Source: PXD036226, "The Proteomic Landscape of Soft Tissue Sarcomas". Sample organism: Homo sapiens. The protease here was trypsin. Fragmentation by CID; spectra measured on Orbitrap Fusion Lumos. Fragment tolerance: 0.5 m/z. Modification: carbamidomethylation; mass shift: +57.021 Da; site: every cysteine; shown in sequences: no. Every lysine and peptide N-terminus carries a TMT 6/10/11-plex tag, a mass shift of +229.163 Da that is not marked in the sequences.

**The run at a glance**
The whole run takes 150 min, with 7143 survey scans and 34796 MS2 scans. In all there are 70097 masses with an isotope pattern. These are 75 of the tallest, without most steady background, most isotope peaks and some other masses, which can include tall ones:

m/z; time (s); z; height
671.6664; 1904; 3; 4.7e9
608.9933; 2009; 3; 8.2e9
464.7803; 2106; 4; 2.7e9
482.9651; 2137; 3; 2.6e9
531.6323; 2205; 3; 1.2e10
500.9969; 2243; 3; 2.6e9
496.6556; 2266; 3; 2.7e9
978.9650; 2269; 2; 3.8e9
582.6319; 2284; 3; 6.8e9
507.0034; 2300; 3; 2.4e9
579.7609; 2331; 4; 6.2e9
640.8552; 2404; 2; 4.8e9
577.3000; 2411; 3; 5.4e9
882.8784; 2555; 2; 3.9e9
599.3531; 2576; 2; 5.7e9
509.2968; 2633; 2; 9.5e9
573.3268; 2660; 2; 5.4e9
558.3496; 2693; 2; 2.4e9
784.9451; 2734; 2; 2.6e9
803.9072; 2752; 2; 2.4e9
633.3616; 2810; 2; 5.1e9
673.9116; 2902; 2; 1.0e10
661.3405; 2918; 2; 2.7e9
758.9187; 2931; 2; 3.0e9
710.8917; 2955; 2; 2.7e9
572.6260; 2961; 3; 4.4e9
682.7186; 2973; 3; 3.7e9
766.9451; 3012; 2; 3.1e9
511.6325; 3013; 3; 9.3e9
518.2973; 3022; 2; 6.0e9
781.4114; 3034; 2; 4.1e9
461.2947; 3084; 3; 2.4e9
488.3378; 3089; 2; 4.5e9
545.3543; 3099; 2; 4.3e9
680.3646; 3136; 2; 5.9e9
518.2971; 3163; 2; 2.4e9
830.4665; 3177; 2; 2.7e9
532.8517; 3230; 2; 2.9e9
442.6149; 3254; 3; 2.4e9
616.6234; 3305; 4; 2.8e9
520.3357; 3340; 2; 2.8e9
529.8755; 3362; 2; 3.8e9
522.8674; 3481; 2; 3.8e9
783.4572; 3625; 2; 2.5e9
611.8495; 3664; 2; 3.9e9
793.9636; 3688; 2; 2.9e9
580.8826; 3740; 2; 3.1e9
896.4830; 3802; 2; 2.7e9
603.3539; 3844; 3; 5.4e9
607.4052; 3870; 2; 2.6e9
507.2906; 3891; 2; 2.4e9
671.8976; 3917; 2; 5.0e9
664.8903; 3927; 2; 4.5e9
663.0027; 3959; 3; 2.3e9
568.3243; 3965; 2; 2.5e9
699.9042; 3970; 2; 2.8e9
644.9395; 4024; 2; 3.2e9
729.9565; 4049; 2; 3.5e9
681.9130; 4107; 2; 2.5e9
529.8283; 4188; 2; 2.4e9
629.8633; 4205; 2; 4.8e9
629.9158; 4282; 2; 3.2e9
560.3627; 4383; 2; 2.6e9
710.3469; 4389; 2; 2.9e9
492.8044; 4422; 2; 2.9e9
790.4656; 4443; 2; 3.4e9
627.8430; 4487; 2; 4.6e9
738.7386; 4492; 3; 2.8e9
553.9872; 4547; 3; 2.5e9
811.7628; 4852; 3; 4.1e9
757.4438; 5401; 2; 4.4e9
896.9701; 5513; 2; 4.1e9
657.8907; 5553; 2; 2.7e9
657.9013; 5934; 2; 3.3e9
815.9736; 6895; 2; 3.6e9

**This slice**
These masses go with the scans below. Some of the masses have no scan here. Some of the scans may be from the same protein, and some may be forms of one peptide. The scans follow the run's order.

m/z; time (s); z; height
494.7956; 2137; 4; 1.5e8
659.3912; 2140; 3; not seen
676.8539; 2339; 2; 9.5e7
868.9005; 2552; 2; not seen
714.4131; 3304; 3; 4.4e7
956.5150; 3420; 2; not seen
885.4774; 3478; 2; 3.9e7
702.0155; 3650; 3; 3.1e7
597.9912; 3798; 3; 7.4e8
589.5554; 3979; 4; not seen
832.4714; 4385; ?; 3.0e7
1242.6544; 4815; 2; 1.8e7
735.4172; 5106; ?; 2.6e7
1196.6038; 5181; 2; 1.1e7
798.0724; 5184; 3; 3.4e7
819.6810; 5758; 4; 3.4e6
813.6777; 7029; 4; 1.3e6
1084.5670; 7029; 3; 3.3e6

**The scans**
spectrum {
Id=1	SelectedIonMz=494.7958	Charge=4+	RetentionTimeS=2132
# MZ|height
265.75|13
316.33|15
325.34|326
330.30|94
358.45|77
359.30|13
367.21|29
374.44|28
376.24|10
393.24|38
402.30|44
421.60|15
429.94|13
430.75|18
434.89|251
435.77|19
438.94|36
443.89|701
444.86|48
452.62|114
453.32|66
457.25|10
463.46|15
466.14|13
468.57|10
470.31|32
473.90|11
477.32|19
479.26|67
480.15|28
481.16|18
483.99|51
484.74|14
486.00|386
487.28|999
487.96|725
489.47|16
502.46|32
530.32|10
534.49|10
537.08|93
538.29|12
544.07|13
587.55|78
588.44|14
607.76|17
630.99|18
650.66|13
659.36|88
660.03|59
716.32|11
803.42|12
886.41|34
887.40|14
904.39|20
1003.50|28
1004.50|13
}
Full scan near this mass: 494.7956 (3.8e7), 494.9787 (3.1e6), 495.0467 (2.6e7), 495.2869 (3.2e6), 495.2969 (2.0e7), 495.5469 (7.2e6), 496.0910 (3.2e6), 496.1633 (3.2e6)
Marked peaks:
438.94 y3++
487.28 y4++
537.08 y5++
587.55 y6++
367.21 b1
330.30 b3++
402.30 b5++
904.39 b6
452.62 b6++
1003.50 b7
393.24 b5-H2O++
886.41 b6-H2O
443.89 b6-H2O++
659.36 b3 or y8++
887.40 b6-H2O 13C
1004.50 b7 13C
Candidate peptides:
1) HYEGSTVPE[Methyl]KK (prob. 0.90)
Source protein: Haptoglobin (HP, P00738)

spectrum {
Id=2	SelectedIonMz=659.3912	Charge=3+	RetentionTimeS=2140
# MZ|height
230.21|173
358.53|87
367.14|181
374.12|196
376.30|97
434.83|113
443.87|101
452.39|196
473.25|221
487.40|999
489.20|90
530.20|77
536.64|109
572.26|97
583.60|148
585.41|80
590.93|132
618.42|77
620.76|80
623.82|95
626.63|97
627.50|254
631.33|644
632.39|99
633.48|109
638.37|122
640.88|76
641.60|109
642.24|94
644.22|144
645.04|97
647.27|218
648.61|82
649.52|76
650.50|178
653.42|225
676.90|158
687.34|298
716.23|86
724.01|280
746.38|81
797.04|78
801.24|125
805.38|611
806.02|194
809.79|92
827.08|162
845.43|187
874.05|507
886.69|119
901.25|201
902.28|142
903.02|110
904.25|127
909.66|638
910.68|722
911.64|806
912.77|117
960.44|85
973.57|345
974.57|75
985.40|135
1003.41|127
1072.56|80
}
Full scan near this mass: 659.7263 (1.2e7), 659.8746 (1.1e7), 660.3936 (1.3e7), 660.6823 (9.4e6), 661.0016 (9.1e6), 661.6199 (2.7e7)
Same neutral mass as scan 1, in a different charge state and at about the same time. The peaks in common include that scan's b1, b6, b7 and y4++.
Marked peaks:
376.30 y1
973.57 y4
487.40 y4++
724.01 y9++
805.38 y10++
367.14 b1
530.20 b2
716.23 b4
904.25 b6
1003.41 b7
801.24 b10++
443.87 b6-H2O++
631.33 a3 or y7++
653.42 prec-H2O+++
974.57 y4 13C
Candidate peptides:
1) HYEGSTVPE[Methyl]KK (prob. 0.85)
Source protein: Haptoglobin (HP, P00738)

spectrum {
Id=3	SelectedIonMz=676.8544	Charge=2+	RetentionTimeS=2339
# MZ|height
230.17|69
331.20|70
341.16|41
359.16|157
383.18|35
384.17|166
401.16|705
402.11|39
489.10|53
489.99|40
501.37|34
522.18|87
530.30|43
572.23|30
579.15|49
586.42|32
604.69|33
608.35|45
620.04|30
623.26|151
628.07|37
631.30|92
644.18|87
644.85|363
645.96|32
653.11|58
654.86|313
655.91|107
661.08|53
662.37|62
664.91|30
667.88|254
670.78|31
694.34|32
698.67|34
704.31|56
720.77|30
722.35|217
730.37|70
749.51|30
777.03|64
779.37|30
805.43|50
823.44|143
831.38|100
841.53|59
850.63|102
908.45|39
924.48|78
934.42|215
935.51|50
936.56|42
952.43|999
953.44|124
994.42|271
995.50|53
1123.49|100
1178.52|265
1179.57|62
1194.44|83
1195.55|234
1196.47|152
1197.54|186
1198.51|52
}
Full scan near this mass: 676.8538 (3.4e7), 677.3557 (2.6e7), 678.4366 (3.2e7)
Marked peaks:
401.16 y3
530.30 y4
631.30 y5
730.37 y6
831.38 y7
994.42 y8
359.16 b1
522.18 b2
623.26 b3
722.35 b4
823.44 b5
952.43 b6
1178.52 b8
383.18 y3-H2O
384.17 y3-NH3
704.31 b4-H2O
805.43 b5-H2O
934.42 b6-H2O
331.20 a1
694.34 a4
924.48 a6
667.88 prec-H2O++
402.11 y3 13C
935.51 b6-H2O 13C
953.44 b6 13C
995.50 y8 13C
1179.57 b8 13C
Candidate peptides:
1) EYTVTEPER (prob. 0.99)
Source protein: Nidogen-1 (NID1, P14543)

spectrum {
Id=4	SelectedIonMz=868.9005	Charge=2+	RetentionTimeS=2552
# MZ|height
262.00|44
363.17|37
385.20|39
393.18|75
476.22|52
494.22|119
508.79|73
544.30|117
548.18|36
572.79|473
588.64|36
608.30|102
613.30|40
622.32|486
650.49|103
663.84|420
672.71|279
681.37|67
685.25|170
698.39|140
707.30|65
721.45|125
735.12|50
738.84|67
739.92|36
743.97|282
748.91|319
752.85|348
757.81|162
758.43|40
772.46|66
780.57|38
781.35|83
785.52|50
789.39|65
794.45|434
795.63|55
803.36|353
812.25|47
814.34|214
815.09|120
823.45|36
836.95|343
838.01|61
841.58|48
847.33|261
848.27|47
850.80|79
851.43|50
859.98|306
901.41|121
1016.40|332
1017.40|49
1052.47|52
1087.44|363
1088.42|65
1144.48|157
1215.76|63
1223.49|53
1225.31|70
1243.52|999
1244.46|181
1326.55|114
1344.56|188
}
Marked peaks:
393.18 y3
494.22 y4
721.45 y7
1052.47 y10
548.18 b3
685.25 b4
772.46 b5
901.41 b6
1016.40 b7
1087.44 b8
544.30 b8++
1144.48 b9
572.79 b9++
1243.52 b10
622.32 b10++
1344.56 b11
672.71 b11++
752.85 b12++
803.36 b13++
476.22 y4-H2O
1326.55 b11-H2O
743.97 b12-H2O++
859.98 prec-H2O++
1017.40 b7 13C
1088.42 b8 13C
1244.46 b10 13C
Candidate peptides:
1) ACSHSEDAGVTCTL (prob. 0.99)
Source protein: Macrophage scavenger receptor types I and II (MSR1, P21757)

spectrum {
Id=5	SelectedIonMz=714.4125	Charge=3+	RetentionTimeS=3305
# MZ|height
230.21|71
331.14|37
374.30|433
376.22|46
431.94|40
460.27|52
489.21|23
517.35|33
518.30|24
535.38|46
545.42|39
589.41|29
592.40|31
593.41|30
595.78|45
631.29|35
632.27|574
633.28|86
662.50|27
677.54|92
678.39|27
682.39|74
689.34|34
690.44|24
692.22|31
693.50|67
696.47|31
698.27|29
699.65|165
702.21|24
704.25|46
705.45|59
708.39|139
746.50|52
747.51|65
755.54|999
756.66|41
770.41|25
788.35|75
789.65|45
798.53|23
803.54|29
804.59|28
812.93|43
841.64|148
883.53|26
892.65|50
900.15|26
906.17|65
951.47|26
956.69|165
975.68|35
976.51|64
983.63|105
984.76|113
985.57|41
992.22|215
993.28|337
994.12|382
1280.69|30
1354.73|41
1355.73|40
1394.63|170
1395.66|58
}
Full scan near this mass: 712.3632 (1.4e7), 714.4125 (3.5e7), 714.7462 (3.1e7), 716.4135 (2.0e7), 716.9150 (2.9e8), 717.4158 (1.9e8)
Marked peaks: no assignments
Candidate peptides: unidentified

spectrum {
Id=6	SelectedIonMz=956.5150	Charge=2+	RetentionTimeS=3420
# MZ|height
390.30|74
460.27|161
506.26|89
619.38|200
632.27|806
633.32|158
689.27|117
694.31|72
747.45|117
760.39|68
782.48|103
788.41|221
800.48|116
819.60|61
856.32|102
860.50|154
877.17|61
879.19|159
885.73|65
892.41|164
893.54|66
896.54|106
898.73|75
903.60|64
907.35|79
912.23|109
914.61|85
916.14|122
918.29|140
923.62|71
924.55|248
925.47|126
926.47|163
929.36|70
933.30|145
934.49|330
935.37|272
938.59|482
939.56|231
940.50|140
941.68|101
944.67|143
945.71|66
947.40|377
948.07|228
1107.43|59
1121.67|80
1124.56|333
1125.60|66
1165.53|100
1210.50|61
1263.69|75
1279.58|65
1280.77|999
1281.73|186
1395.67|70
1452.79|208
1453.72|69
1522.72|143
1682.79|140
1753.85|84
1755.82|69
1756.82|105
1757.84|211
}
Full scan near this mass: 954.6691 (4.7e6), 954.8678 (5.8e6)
Marked peaks:
747.45 y4
860.50 y5
1124.56 y7
1280.77 y9
1395.67 y10
1452.79 y11
460.27 b2
632.27 b4
689.27 b5
788.41 b6
1165.53 b9
1279.58 b10
1263.69 y9-NH3
782.48 y12-H2O++
760.39 a6
923.62 a7
947.40 prec-H2O++
1125.60 y7 13C
1281.73 y9 13C
1453.72 y11 13C
Candidate peptides:
1) TEGDGVYTLNNE[Methyl]K (prob. 0.85)
Source protein: Haptoglobin (HP, P00738)

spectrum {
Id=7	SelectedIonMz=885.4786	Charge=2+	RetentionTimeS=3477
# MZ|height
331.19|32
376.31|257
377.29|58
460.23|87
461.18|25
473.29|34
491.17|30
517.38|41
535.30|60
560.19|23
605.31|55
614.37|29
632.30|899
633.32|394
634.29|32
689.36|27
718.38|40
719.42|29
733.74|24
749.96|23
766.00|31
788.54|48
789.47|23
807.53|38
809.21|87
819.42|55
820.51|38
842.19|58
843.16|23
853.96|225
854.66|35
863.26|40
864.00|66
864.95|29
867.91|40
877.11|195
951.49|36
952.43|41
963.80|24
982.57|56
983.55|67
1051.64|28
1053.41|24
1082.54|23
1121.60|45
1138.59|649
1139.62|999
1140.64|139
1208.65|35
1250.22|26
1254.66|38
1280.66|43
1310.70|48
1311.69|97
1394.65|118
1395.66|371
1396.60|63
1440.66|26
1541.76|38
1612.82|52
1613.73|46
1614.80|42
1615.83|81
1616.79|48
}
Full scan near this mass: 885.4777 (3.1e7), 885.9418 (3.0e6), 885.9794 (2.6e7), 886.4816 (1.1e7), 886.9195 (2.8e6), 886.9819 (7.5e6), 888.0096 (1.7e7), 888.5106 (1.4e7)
Marked peaks:
376.31 y1
491.17 y2
605.31 y3
718.38 y4
819.42 y5
982.57 y6
1138.59 y8
1310.70 y10
331.19 b1
460.23 b2
517.38 b3
632.30 b4
689.36 b5
951.49 b7
1394.65 b11
473.29 y2-H2O
1121.60 y8-NH3
614.37 b4-H2O
377.29 y1 13C
461.18 b2 13C
633.32 b4 13C
820.51 y5 13C
Candidate peptides:
1) TEGDGVYTLNDK (prob. 0.99)
Source protein: Haptoglobin (HP, P00738) (or a close relative)

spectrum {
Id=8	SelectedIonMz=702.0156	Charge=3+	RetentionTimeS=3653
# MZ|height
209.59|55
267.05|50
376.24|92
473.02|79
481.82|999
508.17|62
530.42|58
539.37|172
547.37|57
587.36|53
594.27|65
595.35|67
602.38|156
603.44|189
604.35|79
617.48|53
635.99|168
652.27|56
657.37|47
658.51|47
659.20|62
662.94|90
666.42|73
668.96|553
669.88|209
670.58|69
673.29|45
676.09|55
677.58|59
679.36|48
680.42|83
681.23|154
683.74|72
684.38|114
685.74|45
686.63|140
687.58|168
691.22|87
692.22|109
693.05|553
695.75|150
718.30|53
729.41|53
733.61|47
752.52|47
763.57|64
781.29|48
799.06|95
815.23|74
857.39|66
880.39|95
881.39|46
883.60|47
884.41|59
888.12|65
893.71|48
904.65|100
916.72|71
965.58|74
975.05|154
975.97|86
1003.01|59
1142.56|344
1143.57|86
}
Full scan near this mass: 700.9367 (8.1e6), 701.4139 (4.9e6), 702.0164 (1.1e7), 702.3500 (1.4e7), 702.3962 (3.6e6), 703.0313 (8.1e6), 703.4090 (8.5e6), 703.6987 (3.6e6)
Marked peaks:
481.82 y9++
539.37 y10++
799.06 y15++
508.17 b2
595.35 b3
781.29 b5
880.39 b6
1142.56 b8
635.99 b10++
965.58 b16++
718.30 y6-NH3
881.39 b6 13C
1143.57 b8 13C
Candidate peptides:
1) YDSVSVFN[Deamidated]GAVSDDSRR (prob. 0.99)
Source protein: Procollagen C-endopeptidase enhancer 1 (PCOLCE, Q15113)

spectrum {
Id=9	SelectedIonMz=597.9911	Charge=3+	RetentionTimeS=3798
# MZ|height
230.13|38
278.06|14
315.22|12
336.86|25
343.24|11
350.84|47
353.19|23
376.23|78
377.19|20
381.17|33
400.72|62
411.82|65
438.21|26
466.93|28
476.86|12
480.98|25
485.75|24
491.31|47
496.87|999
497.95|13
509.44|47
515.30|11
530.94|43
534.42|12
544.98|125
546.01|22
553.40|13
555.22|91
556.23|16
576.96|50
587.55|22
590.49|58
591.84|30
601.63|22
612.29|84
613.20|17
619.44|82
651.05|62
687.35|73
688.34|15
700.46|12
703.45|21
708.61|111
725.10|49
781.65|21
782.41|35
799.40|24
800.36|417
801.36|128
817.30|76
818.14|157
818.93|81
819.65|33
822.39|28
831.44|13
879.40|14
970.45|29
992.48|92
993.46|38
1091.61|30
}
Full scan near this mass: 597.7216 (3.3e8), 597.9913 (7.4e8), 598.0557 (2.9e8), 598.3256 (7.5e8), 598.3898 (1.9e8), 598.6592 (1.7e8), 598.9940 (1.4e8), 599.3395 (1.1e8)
Marked peaks:
376.23 y1
491.31 y2
619.44 y3
1091.61 y8
725.10 y12++
708.61 b12++
377.19 y1 13C
Candidate peptides:
1) NVSGNNGPFGQDK (prob. 0.55)
Source protein: AF4/FMR2 family member 2 (AFF2, P51816), if the peptide is right

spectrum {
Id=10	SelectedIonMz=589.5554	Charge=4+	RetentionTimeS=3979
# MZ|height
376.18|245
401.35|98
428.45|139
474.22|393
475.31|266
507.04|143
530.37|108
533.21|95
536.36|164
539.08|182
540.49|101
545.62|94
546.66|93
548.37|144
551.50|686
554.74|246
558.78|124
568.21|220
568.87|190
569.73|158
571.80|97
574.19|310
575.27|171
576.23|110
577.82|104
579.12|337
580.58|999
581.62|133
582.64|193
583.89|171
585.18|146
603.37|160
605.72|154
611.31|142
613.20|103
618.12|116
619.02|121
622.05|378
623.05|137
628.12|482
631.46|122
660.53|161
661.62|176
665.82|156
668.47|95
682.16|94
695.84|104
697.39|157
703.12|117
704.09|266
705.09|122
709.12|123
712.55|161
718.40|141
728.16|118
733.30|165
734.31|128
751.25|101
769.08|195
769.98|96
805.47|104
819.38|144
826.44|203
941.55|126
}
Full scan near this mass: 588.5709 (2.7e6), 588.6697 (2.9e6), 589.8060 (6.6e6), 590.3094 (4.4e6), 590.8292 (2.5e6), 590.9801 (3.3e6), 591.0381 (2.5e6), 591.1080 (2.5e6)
Marked peaks:
474.22 y4
603.37 y5
819.38 y7
574.19 y10++
712.55 b11++
769.08 b12++
826.44 b13++
551.50 b13+++
941.55 b15++
628.12 b15+++
Candidate peptides:
1) FSGIDEHGHLTIDTELEGR (prob. 0.95)
Source protein: Nidogen-1 (NID1, P14543)

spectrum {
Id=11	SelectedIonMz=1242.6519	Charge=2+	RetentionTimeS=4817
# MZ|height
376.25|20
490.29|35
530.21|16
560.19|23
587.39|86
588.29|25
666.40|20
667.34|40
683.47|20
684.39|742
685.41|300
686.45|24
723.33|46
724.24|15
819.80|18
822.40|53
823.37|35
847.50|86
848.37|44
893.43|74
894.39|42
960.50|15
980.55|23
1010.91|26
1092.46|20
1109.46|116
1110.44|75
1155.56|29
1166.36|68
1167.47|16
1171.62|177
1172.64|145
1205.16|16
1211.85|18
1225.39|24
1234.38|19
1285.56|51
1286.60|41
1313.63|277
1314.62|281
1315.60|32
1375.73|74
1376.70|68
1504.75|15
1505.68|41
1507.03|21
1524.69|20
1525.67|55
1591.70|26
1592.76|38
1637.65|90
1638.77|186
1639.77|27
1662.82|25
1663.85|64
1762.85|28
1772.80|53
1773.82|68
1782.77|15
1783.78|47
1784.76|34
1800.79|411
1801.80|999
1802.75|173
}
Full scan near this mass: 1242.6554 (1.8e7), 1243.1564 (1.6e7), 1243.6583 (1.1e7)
Marked peaks:
376.25 y1
490.29 y2
587.39 y3
684.39 y4
847.50 y5
960.50 y6
1171.62 y8
1375.73 y10
1504.75 y11
1591.70 y12
1662.82 y13
560.19 b4
723.33 b5
822.40 b6
893.43 b7
980.55 b8
1109.46 b9
1313.63 b11
1524.69 b13
1637.65 b14
1800.79 b15
666.40 y4-H2O
667.34 y4-NH3
1783.78 b15-NH3
1285.56 a11
1772.80 a15
588.29 y3 13C
685.41 y4 13C
724.24 b5 13C
823.37 b6 13C
848.37 y5 13C
894.39 b7 13C
1110.44 b9 13C
1172.64 y8 13C
1314.62 b11 13C
1376.70 y10 13C
1784.76 b15-NH3 13C
Candidate peptides:
1) GESGYVASEGFPNLYPPNK (prob. 0.99)
Source protein: Procollagen C-endopeptidase enhancer 1 (PCOLCE, Q15113)

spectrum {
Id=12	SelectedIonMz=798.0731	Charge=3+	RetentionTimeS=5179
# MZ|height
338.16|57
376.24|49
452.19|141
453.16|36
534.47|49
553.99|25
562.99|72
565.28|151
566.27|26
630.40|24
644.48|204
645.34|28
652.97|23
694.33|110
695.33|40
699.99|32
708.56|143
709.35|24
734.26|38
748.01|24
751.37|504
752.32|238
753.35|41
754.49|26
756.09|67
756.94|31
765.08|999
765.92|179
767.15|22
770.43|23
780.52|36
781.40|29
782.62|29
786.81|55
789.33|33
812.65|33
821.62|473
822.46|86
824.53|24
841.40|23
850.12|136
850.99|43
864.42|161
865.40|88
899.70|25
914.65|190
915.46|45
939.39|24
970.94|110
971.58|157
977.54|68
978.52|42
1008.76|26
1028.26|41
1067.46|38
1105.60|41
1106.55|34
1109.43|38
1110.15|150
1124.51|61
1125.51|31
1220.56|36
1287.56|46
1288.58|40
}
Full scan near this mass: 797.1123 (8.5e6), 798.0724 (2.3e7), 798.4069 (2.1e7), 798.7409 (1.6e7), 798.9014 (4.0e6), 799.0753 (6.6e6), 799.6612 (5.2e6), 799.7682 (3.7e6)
Marked peaks:
338.16 y2
452.19 y3
565.28 y4
694.33 y5
751.37 y6
864.42 y7
977.54 y8
1105.60 y9
824.53 b5
1067.46 b7
1124.51 b8
1287.56 b9
644.48 b9++
708.56 b10++
765.08 b11++
821.62 b12++
850.12 b13++
914.65 b14++
970.94 b15++
453.16 y3 13C
566.27 y4 13C
695.33 y5 13C
752.32 y6 13C
865.40 y7 13C
978.52 y8 13C
1125.51 b8 13C
1288.58 b9 13C
Candidate peptides:
1) AVYTCNEGYQLLGEINYR (prob. 0.99)
Source protein: Complement factor H (CFH, P08603)

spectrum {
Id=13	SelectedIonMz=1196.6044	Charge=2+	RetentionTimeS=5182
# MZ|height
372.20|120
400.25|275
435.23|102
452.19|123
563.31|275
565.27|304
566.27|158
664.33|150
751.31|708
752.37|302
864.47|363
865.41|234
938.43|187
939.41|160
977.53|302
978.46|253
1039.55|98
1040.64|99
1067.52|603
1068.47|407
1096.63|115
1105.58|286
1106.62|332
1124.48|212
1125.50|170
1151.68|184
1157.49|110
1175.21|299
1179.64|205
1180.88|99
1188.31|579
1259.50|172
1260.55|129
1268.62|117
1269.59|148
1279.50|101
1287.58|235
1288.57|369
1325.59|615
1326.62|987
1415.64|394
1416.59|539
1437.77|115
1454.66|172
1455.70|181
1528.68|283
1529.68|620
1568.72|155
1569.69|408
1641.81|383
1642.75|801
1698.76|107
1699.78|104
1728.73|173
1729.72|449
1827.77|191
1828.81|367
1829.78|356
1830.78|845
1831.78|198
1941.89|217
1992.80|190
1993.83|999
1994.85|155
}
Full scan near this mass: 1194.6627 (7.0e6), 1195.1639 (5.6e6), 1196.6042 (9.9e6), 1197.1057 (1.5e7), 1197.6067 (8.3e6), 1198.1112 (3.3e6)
Same neutral mass as scan 12, in a different charge state and at about the same time. Recurring here: that scan's b8, b9, y3, y4, y6, y7, y8 and y9.
Marked peaks:
452.19 y3
565.27 y4
751.31 y6
864.47 y7
977.53 y8
1105.58 y9
1268.62 y10
1325.59 y11
1454.66 y12
1568.72 y13
1728.73 y14
1992.80 y16
400.25 b2
563.31 b3
664.33 b4
938.43 b6
1067.52 b7
1124.48 b8
1287.58 b9
1415.64 b10
1528.68 b11
1641.81 b12
1698.76 b13
1827.77 b14
435.23 y3-NH3
1437.77 y12-NH3
1269.59 b9-H2O
372.20 a2
1039.55 a7
752.37 y6 13C
865.41 y7 13C
1068.47 b7 13C
1125.50 b8 13C
1455.70 y12 13C
1699.78 b13 13C
Candidate peptides:
1) AVYTCNEGYQLLGEINYR (prob. 0.99)
Source protein: Complement factor H (CFH, P08603)

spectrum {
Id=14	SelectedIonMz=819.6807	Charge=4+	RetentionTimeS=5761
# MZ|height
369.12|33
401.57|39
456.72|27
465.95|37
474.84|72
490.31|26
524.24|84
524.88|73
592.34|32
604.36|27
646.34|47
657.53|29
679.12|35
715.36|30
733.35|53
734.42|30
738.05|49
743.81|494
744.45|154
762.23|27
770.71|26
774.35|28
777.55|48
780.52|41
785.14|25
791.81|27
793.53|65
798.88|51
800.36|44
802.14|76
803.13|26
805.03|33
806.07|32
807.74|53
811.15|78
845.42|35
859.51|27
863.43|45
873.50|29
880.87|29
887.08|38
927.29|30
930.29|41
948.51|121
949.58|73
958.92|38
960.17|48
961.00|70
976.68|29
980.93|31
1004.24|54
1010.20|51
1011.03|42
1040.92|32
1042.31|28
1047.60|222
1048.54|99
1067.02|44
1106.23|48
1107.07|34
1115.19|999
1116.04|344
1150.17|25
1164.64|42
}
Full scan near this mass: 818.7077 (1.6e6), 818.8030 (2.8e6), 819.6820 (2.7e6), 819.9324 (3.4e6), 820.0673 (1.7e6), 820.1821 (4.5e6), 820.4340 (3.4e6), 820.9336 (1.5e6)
Marked peaks:
369.12 y3
1115.19 y19++
743.81 y19+++
1164.64 y20++
490.31 b2
646.34 b4
733.35 b5
948.51 b7
1047.60 b8
524.24 b8++
734.42 b5 13C
949.58 b7 13C
1048.54 b8 13C
Candidate peptides:
1) IFVGSSQVPIVFENTDLHSYVVMN[Deamidated]HGR (prob. 0.75)
Source protein: Nidogen-1 (NID1, P14543), if the peptide is right

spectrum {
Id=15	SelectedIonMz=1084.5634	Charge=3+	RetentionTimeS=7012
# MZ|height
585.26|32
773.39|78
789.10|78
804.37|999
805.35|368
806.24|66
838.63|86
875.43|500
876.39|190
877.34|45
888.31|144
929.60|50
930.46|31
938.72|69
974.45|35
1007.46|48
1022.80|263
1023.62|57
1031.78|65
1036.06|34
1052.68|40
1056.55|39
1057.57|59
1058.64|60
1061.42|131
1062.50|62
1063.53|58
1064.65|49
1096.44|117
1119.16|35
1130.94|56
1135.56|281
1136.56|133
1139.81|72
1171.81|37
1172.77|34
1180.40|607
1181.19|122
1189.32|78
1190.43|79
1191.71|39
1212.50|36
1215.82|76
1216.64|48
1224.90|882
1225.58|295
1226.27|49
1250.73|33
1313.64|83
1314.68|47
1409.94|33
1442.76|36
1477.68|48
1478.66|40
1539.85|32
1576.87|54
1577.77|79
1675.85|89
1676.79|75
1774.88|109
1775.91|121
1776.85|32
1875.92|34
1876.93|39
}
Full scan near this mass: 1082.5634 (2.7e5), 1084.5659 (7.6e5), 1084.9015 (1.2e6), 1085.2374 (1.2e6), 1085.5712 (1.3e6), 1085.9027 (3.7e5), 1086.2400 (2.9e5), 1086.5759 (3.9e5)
Marked peaks:
804.37 y7
875.43 y8
974.45 y9
1061.42 y10
1190.43 y11
773.39 b5
1007.46 b7
1135.56 b8
1875.92 b16
938.72 b16++
1096.44 b18++
1189.32 b20++
1224.90 b21++
929.60 b16-H2O++
1022.80 b17-H2O++
1180.40 b20-H2O++
838.63 y15++ or b14++
888.31 y16++ or b15++
1675.85 y15 or b14
1774.88 y16 or b15
805.35 y7 13C
876.39 y8 13C
1062.50 y10 13C
1136.56 b8 13C
1876.93 b16 13C
Candidate peptides:
1) GFPEISFQPSSAVVVTWESVAPYQGPSR (prob. 0.99)
Source protein: Nidogen-1 (NID1, P14543)

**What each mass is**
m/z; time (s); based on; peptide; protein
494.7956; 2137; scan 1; HYEGSTVPE[Methyl]KK; HP
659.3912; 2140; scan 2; HYEGSTVPE[Methyl]KK; HP
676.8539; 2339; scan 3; EYTVTEPER; NID1
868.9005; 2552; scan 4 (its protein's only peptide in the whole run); ACSHSEDAGVTCTL; MSR1 (rests on one peptide)
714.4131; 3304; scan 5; unknown; -
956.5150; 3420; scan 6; TEGDGVYTLNNE[Methyl]K; HP
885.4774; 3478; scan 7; TEGDGVYTLNDK; HP (or a close relative)
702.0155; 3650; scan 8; YDSVSVFN[Deamidated]GAVSDDSRR; PCOLCE
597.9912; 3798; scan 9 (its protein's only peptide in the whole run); NVSGNNGPFGQDK (uncertain); AFF2, if the peptide is right (rests on one peptide)
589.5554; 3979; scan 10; FSGIDEHGHLTIDTELEGR; NID1
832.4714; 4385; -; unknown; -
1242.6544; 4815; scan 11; GESGYVASEGFPNLYPPNK; PCOLCE
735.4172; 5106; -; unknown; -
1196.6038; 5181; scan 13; AVYTCNEGYQLLGEINYR; CFH
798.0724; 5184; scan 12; AVYTCNEGYQLLGEINYR; CFH
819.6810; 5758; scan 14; IFVGSSQVPIVFENTDLHSYVVMN[Deamidated]HGR (uncertain); NID1, if the peptide is right
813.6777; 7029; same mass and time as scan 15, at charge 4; GFPEISFQPSSAVVVTWESVAPYQGPSR; NID1
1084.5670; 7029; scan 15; GFPEISFQPSSAVVVTWESVAPYQGPSR; NID1

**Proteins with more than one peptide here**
- Scans 1, 2, 6 and 7: 3 peptides of Haptoglobin (HP, P00738). These scans cover residues 60-71, 119-131 and 312-322 of its 406 residues. 1 of the peptides could also come from a close relative.
- Scans 3, 10 and 15: 3 peptides of Nidogen-1 (NID1, P14543). These scans cover residues 141-168, 537-555 and 588-596 of its 1247 residues. Scan 14 may belong here too.
- Scans 8 and 11: 2 peptides of Procollagen C-endopeptidase enhancer 1 (PCOLCE, Q15113). These scans cover residues 43-61 and 215-231 of its 449 residues.